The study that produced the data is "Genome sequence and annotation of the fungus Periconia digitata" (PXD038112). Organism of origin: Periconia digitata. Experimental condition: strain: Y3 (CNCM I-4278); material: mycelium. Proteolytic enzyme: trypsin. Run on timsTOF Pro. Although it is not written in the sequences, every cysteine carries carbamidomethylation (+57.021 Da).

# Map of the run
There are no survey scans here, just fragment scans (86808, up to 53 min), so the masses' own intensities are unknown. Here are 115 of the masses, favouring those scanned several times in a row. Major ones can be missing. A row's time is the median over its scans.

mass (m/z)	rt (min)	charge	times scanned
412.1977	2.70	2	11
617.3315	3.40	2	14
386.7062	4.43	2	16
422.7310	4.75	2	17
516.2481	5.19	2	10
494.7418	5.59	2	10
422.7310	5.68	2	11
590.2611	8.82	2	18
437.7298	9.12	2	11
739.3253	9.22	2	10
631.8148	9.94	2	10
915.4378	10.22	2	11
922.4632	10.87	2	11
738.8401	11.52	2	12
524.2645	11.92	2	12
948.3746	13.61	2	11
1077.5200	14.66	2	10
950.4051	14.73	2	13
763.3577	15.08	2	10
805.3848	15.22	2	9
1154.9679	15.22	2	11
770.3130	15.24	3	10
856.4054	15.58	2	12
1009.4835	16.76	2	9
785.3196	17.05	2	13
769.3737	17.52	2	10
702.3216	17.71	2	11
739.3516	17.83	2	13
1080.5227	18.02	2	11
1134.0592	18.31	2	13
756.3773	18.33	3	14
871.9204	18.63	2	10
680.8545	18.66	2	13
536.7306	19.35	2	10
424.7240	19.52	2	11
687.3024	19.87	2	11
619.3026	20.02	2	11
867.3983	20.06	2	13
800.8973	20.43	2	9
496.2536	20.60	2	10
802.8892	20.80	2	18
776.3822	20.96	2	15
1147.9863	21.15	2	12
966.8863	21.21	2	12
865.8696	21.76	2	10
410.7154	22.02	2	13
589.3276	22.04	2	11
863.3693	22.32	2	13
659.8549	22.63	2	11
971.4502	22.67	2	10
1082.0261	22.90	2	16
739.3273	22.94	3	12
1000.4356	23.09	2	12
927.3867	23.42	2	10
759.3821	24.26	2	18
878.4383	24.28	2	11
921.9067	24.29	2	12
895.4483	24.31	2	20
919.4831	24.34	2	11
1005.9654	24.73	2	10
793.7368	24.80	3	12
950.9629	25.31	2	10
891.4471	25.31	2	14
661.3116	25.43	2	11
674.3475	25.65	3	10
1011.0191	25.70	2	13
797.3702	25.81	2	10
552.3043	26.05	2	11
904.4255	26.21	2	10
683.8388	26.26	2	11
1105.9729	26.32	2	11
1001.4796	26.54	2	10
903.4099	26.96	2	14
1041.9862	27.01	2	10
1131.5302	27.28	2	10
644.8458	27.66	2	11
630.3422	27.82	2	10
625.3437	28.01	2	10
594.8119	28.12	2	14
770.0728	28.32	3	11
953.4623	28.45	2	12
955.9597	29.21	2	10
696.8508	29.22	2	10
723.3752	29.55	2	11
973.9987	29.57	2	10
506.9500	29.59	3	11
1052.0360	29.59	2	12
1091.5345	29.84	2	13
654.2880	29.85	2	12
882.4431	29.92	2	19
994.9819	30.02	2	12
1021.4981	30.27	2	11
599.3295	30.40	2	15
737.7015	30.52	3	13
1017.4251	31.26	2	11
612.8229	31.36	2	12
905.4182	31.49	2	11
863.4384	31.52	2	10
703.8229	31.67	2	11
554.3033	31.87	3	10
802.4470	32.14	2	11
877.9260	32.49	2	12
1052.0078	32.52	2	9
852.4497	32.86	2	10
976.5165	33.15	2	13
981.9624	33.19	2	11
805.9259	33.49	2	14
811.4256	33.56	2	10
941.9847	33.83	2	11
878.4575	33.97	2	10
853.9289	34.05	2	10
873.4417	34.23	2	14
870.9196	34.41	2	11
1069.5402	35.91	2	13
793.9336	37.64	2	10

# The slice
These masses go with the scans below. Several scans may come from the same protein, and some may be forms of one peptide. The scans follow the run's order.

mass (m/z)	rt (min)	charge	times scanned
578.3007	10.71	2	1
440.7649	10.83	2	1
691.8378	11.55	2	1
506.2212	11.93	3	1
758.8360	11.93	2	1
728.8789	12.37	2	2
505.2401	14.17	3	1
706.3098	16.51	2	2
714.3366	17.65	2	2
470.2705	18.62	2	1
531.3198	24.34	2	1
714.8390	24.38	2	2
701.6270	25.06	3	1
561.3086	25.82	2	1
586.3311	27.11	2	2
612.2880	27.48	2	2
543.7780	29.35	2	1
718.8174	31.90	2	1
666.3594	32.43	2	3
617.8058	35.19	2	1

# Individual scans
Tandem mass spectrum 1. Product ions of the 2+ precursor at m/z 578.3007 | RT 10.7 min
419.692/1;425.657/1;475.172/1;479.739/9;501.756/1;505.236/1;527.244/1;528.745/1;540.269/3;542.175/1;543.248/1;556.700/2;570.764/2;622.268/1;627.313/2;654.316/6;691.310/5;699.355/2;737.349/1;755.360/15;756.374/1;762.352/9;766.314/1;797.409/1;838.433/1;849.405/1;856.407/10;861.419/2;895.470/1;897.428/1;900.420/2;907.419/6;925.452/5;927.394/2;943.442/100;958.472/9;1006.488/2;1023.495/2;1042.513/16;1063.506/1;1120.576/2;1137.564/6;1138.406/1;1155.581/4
Plausible peptides:
#1 IVSTTNTYTR	very strong, 99%
From: L-type lectin-like domain-containing protein (PDIGIT_LOCUS8176, A0A9W4UGV6)
Peak identities:
540.269,y4
654.316,y5
699.355,b7-18
737.349,y6-18
755.360,y6
856.407,y7
943.442,y8
1042.513,y9

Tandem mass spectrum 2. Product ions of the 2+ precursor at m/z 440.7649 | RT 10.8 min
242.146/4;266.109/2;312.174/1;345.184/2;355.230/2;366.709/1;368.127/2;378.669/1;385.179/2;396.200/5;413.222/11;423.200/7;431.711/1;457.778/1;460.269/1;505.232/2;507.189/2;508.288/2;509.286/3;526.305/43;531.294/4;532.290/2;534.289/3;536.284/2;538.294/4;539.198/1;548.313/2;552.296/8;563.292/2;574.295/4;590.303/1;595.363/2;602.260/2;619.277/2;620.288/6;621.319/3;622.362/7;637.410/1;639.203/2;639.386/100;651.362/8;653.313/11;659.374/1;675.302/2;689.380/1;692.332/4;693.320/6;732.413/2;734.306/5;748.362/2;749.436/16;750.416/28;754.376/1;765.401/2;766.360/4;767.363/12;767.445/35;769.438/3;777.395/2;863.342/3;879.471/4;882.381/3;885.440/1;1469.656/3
Plausible peptides:
#1 IQIITHR	very strong, 99%
From: L-type lectin-like domain-containing protein (PDIGIT_LOCUS8176, A0A9W4UGV6)
Peak identities:
242.146,b2
312.174,y2
355.230,b3
396.200,y3-17
413.222,y3
508.288,y4-18
526.305,y4
622.362,y5-17
639.386,y5
749.436,y6-18
750.416,y6-17
767.445,y6

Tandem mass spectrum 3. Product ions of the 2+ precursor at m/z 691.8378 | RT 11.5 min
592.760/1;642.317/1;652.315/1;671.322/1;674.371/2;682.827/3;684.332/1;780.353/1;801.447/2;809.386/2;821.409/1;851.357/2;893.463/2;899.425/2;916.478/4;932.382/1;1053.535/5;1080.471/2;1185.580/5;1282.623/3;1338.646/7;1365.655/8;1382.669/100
Plausible peptides:
#1 TPMHDQVSAIQR	moderate, 80%
From: L-type lectin-like domain-containing protein (PDIGIT_LOCUS8176, A0A9W4UGV6), if the peptide is right
Peak identities:
682.827,parent-18^2
801.447,y7
916.478,y8
1053.535,y9

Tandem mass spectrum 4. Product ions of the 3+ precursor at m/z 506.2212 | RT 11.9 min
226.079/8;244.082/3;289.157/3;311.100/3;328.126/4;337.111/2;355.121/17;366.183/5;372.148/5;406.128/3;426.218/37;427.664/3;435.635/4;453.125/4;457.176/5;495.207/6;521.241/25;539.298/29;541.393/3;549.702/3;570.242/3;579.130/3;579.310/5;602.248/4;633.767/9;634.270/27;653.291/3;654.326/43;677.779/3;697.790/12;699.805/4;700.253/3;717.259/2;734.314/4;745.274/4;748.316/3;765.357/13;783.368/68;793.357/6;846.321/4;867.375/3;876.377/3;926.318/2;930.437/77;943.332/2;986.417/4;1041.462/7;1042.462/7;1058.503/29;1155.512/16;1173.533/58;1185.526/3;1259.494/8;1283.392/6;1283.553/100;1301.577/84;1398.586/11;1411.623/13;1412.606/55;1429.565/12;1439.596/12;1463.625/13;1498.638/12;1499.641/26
Plausible peptides:
#1 SQQDQFEDLHNR	very strong, 99%
From: L-type lectin-like domain-containing protein (PDIGIT_LOCUS8176, A0A9W4UGV6)
Peak identities:
289.157,y2
372.148,int. QQD
426.218,y3
521.241,y8-17^2
539.298,y4
654.326,y5
734.314,b6
765.357,y6-18
783.368,y6
846.321,b7-17
930.437,y7
1041.462,y8-17
1042.462,y8-17 M+1
1058.503,y8
1155.512,y9-18
1173.533,y9
1283.553,y10-18
1301.577,y10
1411.623,y11-18
1412.606,y11-17

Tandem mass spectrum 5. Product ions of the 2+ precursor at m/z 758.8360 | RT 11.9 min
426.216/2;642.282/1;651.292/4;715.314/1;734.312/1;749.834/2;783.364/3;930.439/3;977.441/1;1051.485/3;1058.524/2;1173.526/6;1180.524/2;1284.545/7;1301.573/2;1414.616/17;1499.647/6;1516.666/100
Same neutral mass as scan 4, at another charge and at about the same time. The peaks in common include that scan's b6, y3, y6, y7, y9 and y10.
Plausible peptides:
#1 SQQDQFEDLHNR	very strong, 99%
From: L-type lectin-like domain-containing protein (PDIGIT_LOCUS8176, A0A9W4UGV6)
Peak identities:
426.216,y3
642.282,y10-18^2
651.292,y10^2
715.314,y11^2
734.312,b6
749.834,parent-18^2
783.364,y6
930.439,y7
1173.526,y9
1284.545,y10-17
1301.573,y10
1516.666,parent

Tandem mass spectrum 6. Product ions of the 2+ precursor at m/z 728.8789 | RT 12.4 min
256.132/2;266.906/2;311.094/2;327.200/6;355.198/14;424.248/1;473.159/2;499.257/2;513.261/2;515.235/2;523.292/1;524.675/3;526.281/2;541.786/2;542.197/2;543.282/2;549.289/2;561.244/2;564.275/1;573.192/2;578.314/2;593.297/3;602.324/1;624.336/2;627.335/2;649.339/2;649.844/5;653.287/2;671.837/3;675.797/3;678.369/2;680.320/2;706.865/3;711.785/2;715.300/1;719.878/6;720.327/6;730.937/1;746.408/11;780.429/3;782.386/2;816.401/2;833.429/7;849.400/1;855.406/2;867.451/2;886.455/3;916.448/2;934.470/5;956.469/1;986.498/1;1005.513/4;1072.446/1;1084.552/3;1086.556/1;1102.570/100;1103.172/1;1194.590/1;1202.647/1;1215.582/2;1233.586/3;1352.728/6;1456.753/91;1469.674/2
Plausible peptides:
#1 TGPVPATSPTATQTK	very strong, 98%
From: HhH-GPD domain-containing protein (PDIGIT_LOCUS11426, A0A9W4XNS2)
Peak identities:
256.132,b3
327.200,a4
355.198,b4
523.292,b6
543.282,y11-17^2
624.336,b7
649.339,y6
649.844,y13^2
678.369,y14^2
719.878,parent-18^2
746.408,y7
816.401,y8-17
833.429,y8
934.470,y9
1005.513,y10
1084.552,y11-18
1102.570,y11
1456.753,parent

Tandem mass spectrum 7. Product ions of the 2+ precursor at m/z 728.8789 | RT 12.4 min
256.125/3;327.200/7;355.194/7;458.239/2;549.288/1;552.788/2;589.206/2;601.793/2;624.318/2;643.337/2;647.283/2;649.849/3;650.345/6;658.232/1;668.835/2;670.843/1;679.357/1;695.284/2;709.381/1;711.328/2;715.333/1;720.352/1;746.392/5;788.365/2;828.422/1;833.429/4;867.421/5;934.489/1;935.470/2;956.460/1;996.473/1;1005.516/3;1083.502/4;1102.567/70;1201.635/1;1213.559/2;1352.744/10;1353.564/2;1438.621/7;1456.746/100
The same precursor as scan 6 and at about the same time. The peaks in common include scan 6's b3, b4, y7, y8, y9, y10, y11 and y13^2.
Plausible peptides:
#1 TGPVPATSPTATQTK	very strong, 99%
From: HhH-GPD domain-containing protein (PDIGIT_LOCUS11426, A0A9W4XNS2)
Peak identities:
256.125,b3
327.200,a4
355.194,b4
649.849,y13^2
746.392,y7
833.429,y8
934.489,y9
1005.516,y10
1102.567,y11
1201.635,y12
1456.746,parent

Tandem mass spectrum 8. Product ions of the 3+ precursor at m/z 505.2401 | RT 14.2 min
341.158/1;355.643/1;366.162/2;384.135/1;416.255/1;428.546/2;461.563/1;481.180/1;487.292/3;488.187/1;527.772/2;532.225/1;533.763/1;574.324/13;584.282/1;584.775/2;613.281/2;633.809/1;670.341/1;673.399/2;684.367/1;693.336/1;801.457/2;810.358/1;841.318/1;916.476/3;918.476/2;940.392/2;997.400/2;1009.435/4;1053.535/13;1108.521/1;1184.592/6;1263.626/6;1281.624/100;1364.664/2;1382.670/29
Plausible peptides:
#1 MTPMHDQVSAIQR	very strong, 99%
From: L-type lectin-like domain-containing protein (PDIGIT_LOCUS8176, A0A9W4UGV6)
Peak identities:
416.255,y3
461.563,y12^3
481.180,int. PMHD
487.292,y4
574.324,y5
584.282,y10-17^2
673.399,y6
801.457,y7
841.318,b7
916.476,y8
940.392,b8
1053.535,y9
1184.592,y10
1263.626,y11-18
1281.624,y11
1364.664,y12-18
1382.670,y12

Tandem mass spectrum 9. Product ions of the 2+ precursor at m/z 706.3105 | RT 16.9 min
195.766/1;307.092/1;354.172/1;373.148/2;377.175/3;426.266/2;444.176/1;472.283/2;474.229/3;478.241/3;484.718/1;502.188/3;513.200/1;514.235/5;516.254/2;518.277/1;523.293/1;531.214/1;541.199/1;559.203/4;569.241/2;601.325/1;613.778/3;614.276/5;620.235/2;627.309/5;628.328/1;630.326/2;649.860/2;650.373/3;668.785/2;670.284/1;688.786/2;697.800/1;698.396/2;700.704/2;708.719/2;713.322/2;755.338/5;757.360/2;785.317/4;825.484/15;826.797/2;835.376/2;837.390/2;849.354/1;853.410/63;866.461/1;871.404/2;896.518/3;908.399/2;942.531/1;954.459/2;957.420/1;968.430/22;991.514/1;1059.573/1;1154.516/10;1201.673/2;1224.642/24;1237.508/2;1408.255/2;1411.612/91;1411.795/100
Plausible peptides:
#1 GEAWDPEIHSDR	very strong, 99%
From: L-type lectin-like domain-containing protein (PDIGIT_LOCUS8176, A0A9W4UGV6)
Peak identities:
373.148,int. AWD
377.175,y3
444.176,b4
484.718,y8^2
502.188,int. EAWD
514.235,y4
531.214,a5
541.199,b5-18
559.203,b5
569.241,y9-17^2
627.309,y5
668.785,y11-18^2
697.800,parent-17^2
785.317,b7
853.410,y7
968.430,y8
1154.516,y9
1237.508,b11
1411.612,parent

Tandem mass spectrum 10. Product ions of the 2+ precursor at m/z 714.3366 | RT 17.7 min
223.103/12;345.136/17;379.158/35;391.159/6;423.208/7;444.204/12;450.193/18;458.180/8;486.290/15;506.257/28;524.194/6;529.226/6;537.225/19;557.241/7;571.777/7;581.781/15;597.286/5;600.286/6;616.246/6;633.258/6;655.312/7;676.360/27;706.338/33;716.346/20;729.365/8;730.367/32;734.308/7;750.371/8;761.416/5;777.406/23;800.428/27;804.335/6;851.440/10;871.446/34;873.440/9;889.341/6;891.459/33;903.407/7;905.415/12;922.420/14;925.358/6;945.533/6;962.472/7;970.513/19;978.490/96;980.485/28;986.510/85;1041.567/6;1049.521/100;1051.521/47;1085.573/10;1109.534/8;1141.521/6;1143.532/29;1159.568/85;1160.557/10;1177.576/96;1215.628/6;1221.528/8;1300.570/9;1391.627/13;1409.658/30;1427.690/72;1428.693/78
Plausible peptides:
#1 SYQASNTAVEMVK	very strong, 99%
From: Nuclear protein localization protein 4 (PDIGIT_LOCUS2168, A0A9W4U399)
Peak identities:
223.103,a2
379.158,b3
450.193,b4
506.257,y4
537.225,b5
633.258,b6-18
676.360,y6
734.308,b7-18
777.406,y7
873.440,y8-18
891.459,y8
922.420,b9
978.490,y9
1049.521,y10
1159.568,y11-18
1160.557,y11-17
1177.576,y11

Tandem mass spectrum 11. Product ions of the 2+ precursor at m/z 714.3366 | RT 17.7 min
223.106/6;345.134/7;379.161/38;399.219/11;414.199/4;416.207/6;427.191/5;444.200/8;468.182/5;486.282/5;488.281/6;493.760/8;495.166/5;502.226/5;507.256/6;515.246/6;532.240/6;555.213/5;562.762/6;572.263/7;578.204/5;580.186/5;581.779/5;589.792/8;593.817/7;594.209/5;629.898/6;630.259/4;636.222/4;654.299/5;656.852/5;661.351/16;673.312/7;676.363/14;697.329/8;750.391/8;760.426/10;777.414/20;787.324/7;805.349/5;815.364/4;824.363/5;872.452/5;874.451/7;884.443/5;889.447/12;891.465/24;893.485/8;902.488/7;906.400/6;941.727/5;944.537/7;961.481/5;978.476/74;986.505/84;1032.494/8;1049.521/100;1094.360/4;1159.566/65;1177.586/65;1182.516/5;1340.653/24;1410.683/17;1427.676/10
The same precursor as scan 10 and at about the same time. The peaks in common include that scan's b3, y6, y7, y8, y9, y10 and y11.
Plausible peptides:
#1 SYQASNTAVEMVK	very strong, 99%
From: Nuclear protein localization protein 4 (PDIGIT_LOCUS2168, A0A9W4U399)
Peak identities:
223.106,a2
379.161,b3
676.363,y6
777.414,y7
805.349,b8-18
874.451,y8-17
891.465,y8
961.481,y9-17
978.476,y9
1032.494,y10-17
1049.521,y10
1159.566,y11-18
1177.586,y11
1182.516,b11
1340.653,y12
1427.676,parent

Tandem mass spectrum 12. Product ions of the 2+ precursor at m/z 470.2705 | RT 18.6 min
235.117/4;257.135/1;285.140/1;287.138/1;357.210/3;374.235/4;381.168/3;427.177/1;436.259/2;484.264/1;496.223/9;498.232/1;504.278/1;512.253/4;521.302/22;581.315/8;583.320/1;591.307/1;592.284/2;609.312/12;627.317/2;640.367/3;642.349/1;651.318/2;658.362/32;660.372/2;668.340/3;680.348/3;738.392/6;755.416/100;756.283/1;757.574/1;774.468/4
Plausible peptides:
#1 AIPHFNLK	very strong, 99%
From: L-type lectin-like domain-containing protein (PDIGIT_LOCUS8176, A0A9W4UGV6)
Peak identities:
235.117,int. PH
357.210,y3-17
374.235,y3
496.223,int. PHFN
504.278,y4-17
521.302,y4
609.312,int. PHFNL
658.362,y5
680.348,b6
738.392,y6-17
755.416,y6

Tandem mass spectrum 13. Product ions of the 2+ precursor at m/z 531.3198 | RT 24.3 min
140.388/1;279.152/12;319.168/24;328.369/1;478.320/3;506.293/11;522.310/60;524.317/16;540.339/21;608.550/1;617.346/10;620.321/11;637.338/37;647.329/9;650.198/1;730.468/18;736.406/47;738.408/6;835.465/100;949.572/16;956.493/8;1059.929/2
Plausible peptides:
#1 LLVVDPIHR	very strong, 99%
From: non-specific serine/threonine protein kinase (PDIGIT_LOCUS193, A0A9W4U3U6)
Peak identities:
319.168,y5^2
522.310,y4
540.339,b5
620.321,y5-17
637.338,y5
736.406,y6
835.465,y7

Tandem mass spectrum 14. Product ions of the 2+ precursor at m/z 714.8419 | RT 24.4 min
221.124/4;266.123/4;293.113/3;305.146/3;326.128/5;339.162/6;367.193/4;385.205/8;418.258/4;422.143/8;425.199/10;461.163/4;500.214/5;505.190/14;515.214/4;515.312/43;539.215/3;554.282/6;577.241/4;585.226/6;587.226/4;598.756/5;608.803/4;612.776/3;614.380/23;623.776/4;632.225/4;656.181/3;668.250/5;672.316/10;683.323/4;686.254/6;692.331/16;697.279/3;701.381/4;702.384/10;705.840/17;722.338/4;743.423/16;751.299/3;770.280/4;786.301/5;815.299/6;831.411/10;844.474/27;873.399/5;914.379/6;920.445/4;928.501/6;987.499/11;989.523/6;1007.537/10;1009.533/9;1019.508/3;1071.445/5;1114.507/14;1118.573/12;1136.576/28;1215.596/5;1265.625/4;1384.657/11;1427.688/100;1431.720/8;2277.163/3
Plausible peptides:
#1 YEEYTEVPLGTK	very strong, 99%
From: Nuclear protein localization protein 4 (PDIGIT_LOCUS2168, A0A9W4U399)
Peak identities:
293.113,b2
418.258,y4
515.312,y5
585.226,b4
614.380,y6
668.250,b5-18
686.254,b5
705.840,parent-18^2
743.423,y7
815.299,b6
844.474,y8
914.379,b7
989.523,y9-18
1007.537,y9
1118.573,y10-18
1136.576,y10
1265.625,y11

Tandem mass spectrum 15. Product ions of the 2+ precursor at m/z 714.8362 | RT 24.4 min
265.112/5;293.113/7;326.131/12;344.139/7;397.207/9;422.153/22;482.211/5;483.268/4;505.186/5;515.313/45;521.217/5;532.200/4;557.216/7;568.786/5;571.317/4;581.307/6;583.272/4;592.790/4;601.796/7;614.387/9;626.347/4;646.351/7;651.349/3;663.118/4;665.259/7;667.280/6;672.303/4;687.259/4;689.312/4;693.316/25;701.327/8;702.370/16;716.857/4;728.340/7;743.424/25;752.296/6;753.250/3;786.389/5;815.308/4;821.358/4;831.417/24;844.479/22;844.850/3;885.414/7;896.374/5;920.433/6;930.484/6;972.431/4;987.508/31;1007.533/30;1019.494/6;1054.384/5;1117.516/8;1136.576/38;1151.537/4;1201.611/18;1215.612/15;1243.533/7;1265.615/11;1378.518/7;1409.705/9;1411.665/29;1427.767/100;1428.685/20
The same precursor as scan 14 and at about the same time. Recurring here: that scan's b6, y5, y6, y7, y8, y9, y10 and y11.
Plausible peptides:
#1 YEEYTEVPLGTK	very strong, 99%
From: Nuclear protein localization protein 4 (PDIGIT_LOCUS2168, A0A9W4U399)
Peak identities:
265.112,a2
293.113,b2
422.153,b3
515.313,y5
568.786,y10^2
614.387,y6
743.424,y7
815.308,b6
844.479,y8
896.374,b7-18
1007.533,y9
1136.576,y10
1265.615,y11
1428.685,parent
Probably mixed in: EVDVGVEGGAEALGK (2+), giving y8 702.370, b7 728.340, y9 831.417, y10 930.484, y11 987.508

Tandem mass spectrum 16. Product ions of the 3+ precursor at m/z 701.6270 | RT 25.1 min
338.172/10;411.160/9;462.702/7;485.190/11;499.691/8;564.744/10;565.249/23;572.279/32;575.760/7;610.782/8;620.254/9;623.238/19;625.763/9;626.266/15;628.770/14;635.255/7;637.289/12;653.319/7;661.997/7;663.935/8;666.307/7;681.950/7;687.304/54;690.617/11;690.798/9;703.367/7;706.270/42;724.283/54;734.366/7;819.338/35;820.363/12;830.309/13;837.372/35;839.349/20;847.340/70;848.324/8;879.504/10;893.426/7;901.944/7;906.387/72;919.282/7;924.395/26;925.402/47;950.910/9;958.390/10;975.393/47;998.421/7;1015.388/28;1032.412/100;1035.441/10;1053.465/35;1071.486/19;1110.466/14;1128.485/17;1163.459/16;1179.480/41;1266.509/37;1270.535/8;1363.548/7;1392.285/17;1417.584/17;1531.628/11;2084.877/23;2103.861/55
Plausible peptides:
#1 AHSDPDTLSFGQCDYAYR	very strong, 99%
From: L-type lectin-like domain-containing protein (PDIGIT_LOCUS8176, A0A9W4UGV6)
Peak identities:
411.160,b4
462.702,b9^2
564.744,b11^2
572.279,y4
623.238,b6
628.770,b12^2
687.304,y5
706.270,b7-18
724.283,b7
830.309,y6-17
837.372,b8
847.340,y6
906.387,b9-18
924.395,b9
975.393,y7
1015.388,y8-17
1032.412,y8
1053.465,b10-18
1110.466,b11-18
1128.485,b11
1179.480,y9
1266.509,y10

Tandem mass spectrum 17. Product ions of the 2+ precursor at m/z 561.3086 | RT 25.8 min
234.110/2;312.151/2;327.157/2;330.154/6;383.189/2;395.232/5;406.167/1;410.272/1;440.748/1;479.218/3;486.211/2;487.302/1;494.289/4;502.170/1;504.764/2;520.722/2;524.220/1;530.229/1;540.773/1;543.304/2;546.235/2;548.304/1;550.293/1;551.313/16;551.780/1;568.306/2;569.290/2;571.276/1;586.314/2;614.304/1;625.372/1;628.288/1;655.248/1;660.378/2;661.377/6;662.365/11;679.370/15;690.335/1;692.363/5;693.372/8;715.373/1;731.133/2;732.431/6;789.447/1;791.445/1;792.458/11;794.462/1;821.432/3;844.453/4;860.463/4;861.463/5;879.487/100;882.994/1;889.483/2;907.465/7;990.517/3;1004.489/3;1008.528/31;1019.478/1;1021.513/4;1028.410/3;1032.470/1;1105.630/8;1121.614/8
Plausible peptides:
#1 IESLQGVTFK	very strong, 99%
From: Nuclear protein localization protein 4 (PDIGIT_LOCUS2168, A0A9W4U399)
Peak identities:
312.151,b3-18
395.232,y3
494.289,y4
504.764,y9^2
551.313,y5
679.370,y6
792.458,y7
861.463,y8-18
879.487,y8
990.517,y9-18
1008.528,y9
1121.614,parent

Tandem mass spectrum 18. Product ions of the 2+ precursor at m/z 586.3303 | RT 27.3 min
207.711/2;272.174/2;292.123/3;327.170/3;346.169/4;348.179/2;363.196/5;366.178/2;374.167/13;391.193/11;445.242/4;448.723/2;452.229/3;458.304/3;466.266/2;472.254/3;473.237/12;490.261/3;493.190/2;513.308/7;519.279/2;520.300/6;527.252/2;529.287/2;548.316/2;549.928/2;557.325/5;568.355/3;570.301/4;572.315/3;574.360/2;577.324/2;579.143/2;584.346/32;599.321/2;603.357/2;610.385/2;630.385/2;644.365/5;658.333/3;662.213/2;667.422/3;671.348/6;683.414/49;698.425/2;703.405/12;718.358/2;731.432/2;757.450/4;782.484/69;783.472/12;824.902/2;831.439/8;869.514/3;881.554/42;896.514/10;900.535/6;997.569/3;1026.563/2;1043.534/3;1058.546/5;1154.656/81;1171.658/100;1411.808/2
Plausible peptides: no peptide assigned

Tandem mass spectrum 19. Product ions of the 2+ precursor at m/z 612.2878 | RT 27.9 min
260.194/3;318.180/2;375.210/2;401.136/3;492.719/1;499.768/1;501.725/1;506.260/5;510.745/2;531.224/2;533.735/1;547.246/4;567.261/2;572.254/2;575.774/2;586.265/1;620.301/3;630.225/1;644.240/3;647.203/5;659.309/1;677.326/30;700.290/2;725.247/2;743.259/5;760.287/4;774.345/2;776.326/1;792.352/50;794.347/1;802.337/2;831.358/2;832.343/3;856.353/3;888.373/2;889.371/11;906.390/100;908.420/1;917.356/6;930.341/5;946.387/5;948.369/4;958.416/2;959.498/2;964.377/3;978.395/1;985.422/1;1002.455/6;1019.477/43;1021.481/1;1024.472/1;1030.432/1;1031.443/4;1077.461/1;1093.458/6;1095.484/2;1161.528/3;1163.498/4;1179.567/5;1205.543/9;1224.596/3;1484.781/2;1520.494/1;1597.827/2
Plausible peptides:
#1 GFLNDGNMDIK	very strong, 99%
From: L-type lectin-like domain-containing protein (PDIGIT_LOCUS8176, A0A9W4UGV6)
Peak identities:
260.194,y2
318.180,b3
401.136,int. NDGN
501.725,y9-17^2
506.260,y4
547.246,b5
586.265,b6-18
620.301,y5
659.309,y6-18
677.326,y6
700.290,b7-18
774.345,y7-18
792.352,y7
888.373,y8-18
889.371,y8-17
906.390,y8
964.377,b9
1002.455,y9-17
1019.477,y9
1077.461,b10

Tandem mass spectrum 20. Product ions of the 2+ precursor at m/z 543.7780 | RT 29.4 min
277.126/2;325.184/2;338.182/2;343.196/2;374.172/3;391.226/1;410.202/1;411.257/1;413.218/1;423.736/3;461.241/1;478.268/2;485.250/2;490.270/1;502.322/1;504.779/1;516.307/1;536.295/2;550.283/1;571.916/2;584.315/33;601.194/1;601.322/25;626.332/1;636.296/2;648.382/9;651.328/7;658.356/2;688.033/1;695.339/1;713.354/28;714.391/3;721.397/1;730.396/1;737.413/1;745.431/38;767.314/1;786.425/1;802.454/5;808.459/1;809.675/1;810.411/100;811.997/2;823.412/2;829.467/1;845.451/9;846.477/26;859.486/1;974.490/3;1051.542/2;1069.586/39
Plausible peptides:
#1 YIPEVFYR	very strong, 99%
From: Nuclear protein localization protein 4 (PDIGIT_LOCUS2168, A0A9W4U399)
Peak identities:
338.182,y2
485.250,y3
584.315,y4
636.296,int. PEVFY
695.339,y5-18
713.354,y5
810.411,y6
Probably mixed in: QITPLGGFVR (2+), giving b3 343.196, y6 648.382, y7 745.431, y8 846.477

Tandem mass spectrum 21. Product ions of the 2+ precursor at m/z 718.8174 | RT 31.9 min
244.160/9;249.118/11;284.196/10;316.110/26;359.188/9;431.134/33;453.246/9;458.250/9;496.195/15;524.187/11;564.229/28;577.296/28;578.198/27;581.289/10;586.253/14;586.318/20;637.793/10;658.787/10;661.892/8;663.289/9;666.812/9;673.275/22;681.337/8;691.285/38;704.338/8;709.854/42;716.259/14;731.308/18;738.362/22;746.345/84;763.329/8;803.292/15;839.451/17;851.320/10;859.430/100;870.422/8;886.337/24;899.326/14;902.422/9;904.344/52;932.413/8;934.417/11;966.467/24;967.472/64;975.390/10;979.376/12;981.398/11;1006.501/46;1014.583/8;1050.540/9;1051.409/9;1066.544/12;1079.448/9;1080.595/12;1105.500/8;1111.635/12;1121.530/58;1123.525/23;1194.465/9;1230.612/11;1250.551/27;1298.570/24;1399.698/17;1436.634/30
Plausible peptides:
#1 DAEDFLCQVDPK	very strong, 99%
From: HhH-GPD domain-containing protein (PDIGIT_LOCUS11426, A0A9W4XNS2)
Peak identities:
244.160,y2
316.110,b3
359.188,y3
431.134,b4
458.250,y4
578.198,b5
586.318,y5
663.289,a6
673.275,b6-18
691.285,b6
746.345,y6
851.320,b7
859.430,y7
979.376,b8
1006.501,y8
1121.530,y9
1250.551,y10
1436.634,parent

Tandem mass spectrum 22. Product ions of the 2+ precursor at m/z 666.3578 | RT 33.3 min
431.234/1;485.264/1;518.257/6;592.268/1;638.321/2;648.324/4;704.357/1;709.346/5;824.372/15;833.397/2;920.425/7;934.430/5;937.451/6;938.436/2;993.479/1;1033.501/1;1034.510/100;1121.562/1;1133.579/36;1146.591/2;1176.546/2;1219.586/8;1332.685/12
Plausible peptides:
#1 VVVPLDELYER	very strong, 99%
From: Nudix hydrolase domain-containing protein (PDIGIT_LOCUS12385, A0A9W4UP23)
Peak identities:
709.346,y5
824.372,y6
920.425,y7-17
937.451,y7
1034.510,y8
1133.579,y9

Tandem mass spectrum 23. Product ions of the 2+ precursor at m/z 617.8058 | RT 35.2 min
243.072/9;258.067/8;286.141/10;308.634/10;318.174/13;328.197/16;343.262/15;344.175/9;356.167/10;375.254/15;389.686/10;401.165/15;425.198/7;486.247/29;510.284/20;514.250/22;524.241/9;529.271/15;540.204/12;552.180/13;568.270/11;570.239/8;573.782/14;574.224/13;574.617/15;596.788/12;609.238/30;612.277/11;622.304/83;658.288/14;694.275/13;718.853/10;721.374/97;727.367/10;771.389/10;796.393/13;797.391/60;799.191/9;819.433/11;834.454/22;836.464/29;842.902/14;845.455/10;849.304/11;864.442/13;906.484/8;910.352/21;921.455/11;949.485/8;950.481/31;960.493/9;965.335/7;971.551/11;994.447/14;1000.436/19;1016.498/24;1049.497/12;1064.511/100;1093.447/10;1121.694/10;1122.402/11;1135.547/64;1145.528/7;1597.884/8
Plausible peptides:
#1 VADDIVNFWR	very strong, 99%
From: Nuclear protein localization protein 4 (PDIGIT_LOCUS2168, A0A9W4U399)
Peak identities:
286.141,b3
344.175,y2-17
401.165,b4
514.250,b5
524.241,y8-17^2
568.270,y9^2
622.304,y4
721.374,y5
727.367,b7
834.454,y6
949.485,y7
1064.511,y8
1135.547,y9

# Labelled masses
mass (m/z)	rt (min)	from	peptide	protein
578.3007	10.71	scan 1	IVSTTNTYTR	L-type lectin-like domain-containing protein (A0A9W4UGV6)
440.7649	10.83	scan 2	IQIITHR	L-type lectin-like domain-containing protein (A0A9W4UGV6)
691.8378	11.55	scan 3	TPMHDQVSAIQR (uncertain)	L-type lectin-like domain-containing protein (A0A9W4UGV6), if the peptide is right
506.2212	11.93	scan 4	SQQDQFEDLHNR	L-type lectin-like domain-containing protein (A0A9W4UGV6)
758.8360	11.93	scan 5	SQQDQFEDLHNR	L-type lectin-like domain-containing protein (A0A9W4UGV6)
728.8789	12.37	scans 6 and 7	TGPVPATSPTATQTK	HhH-GPD domain-containing protein (A0A9W4XNS2)
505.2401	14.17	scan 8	MTPMHDQVSAIQR	L-type lectin-like domain-containing protein (A0A9W4UGV6)
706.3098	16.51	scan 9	GEAWDPEIHSDR	L-type lectin-like domain-containing protein (A0A9W4UGV6)
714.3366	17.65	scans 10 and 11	SYQASNTAVEMVK	Nuclear protein localization protein 4 (A0A9W4U399)
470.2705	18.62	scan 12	AIPHFNLK	L-type lectin-like domain-containing protein (A0A9W4UGV6)
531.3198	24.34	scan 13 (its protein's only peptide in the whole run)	LLVVDPIHR	non-specific serine/threonine protein kinase (A0A9W4U3U6) (rests on one peptide)
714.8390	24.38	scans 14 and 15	YEEYTEVPLGTK	Nuclear protein localization protein 4 (A0A9W4U399)
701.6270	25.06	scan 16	AHSDPDTLSFGQCDYAYR	L-type lectin-like domain-containing protein (A0A9W4UGV6)
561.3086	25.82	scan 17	IESLQGVTFK	Nuclear protein localization protein 4 (A0A9W4U399)
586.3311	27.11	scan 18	unknown	-
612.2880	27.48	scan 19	GFLNDGNMDIK	L-type lectin-like domain-containing protein (A0A9W4UGV6)
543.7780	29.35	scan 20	YIPEVFYR	Nuclear protein localization protein 4 (A0A9W4U399)
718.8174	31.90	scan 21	DAEDFLCQVDPK	HhH-GPD domain-containing protein (A0A9W4XNS2)
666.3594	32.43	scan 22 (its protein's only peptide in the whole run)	VVVPLDELYER	Nudix hydrolase domain-containing protein (A0A9W4UP23) (rests on one peptide)
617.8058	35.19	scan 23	VADDIVNFWR	Nuclear protein localization protein 4 (A0A9W4U399)

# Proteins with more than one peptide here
- Scans 1, 2, 4, 5, 8, 9, 12, 16 and 19: 8 peptides of L-type lectin-like domain-containing protein (PDIGIT_LOCUS8176, A0A9W4UGV6). These scans cover residues 45-64, 151-179, 238-247, 308-326 and 352-364 of its 455 residues. Scan 3 may belong here too.
- Scans 6, 7 and 21: 2 peptides of HhH-GPD domain-containing protein (PDIGIT_LOCUS11426, A0A9W4XNS2). These scans cover residues 104-118 and 256-267 of its 477 residues.
- Scans 10, 11, 14, 15, 17, 20 and 23: 5 peptides of Nuclear protein localization protein 4 (PDIGIT_LOCUS2168, A0A9W4U399). These scans cover residues 56-65, 260-269, 283-294, 411-423 and 452-459 of its 633 residues.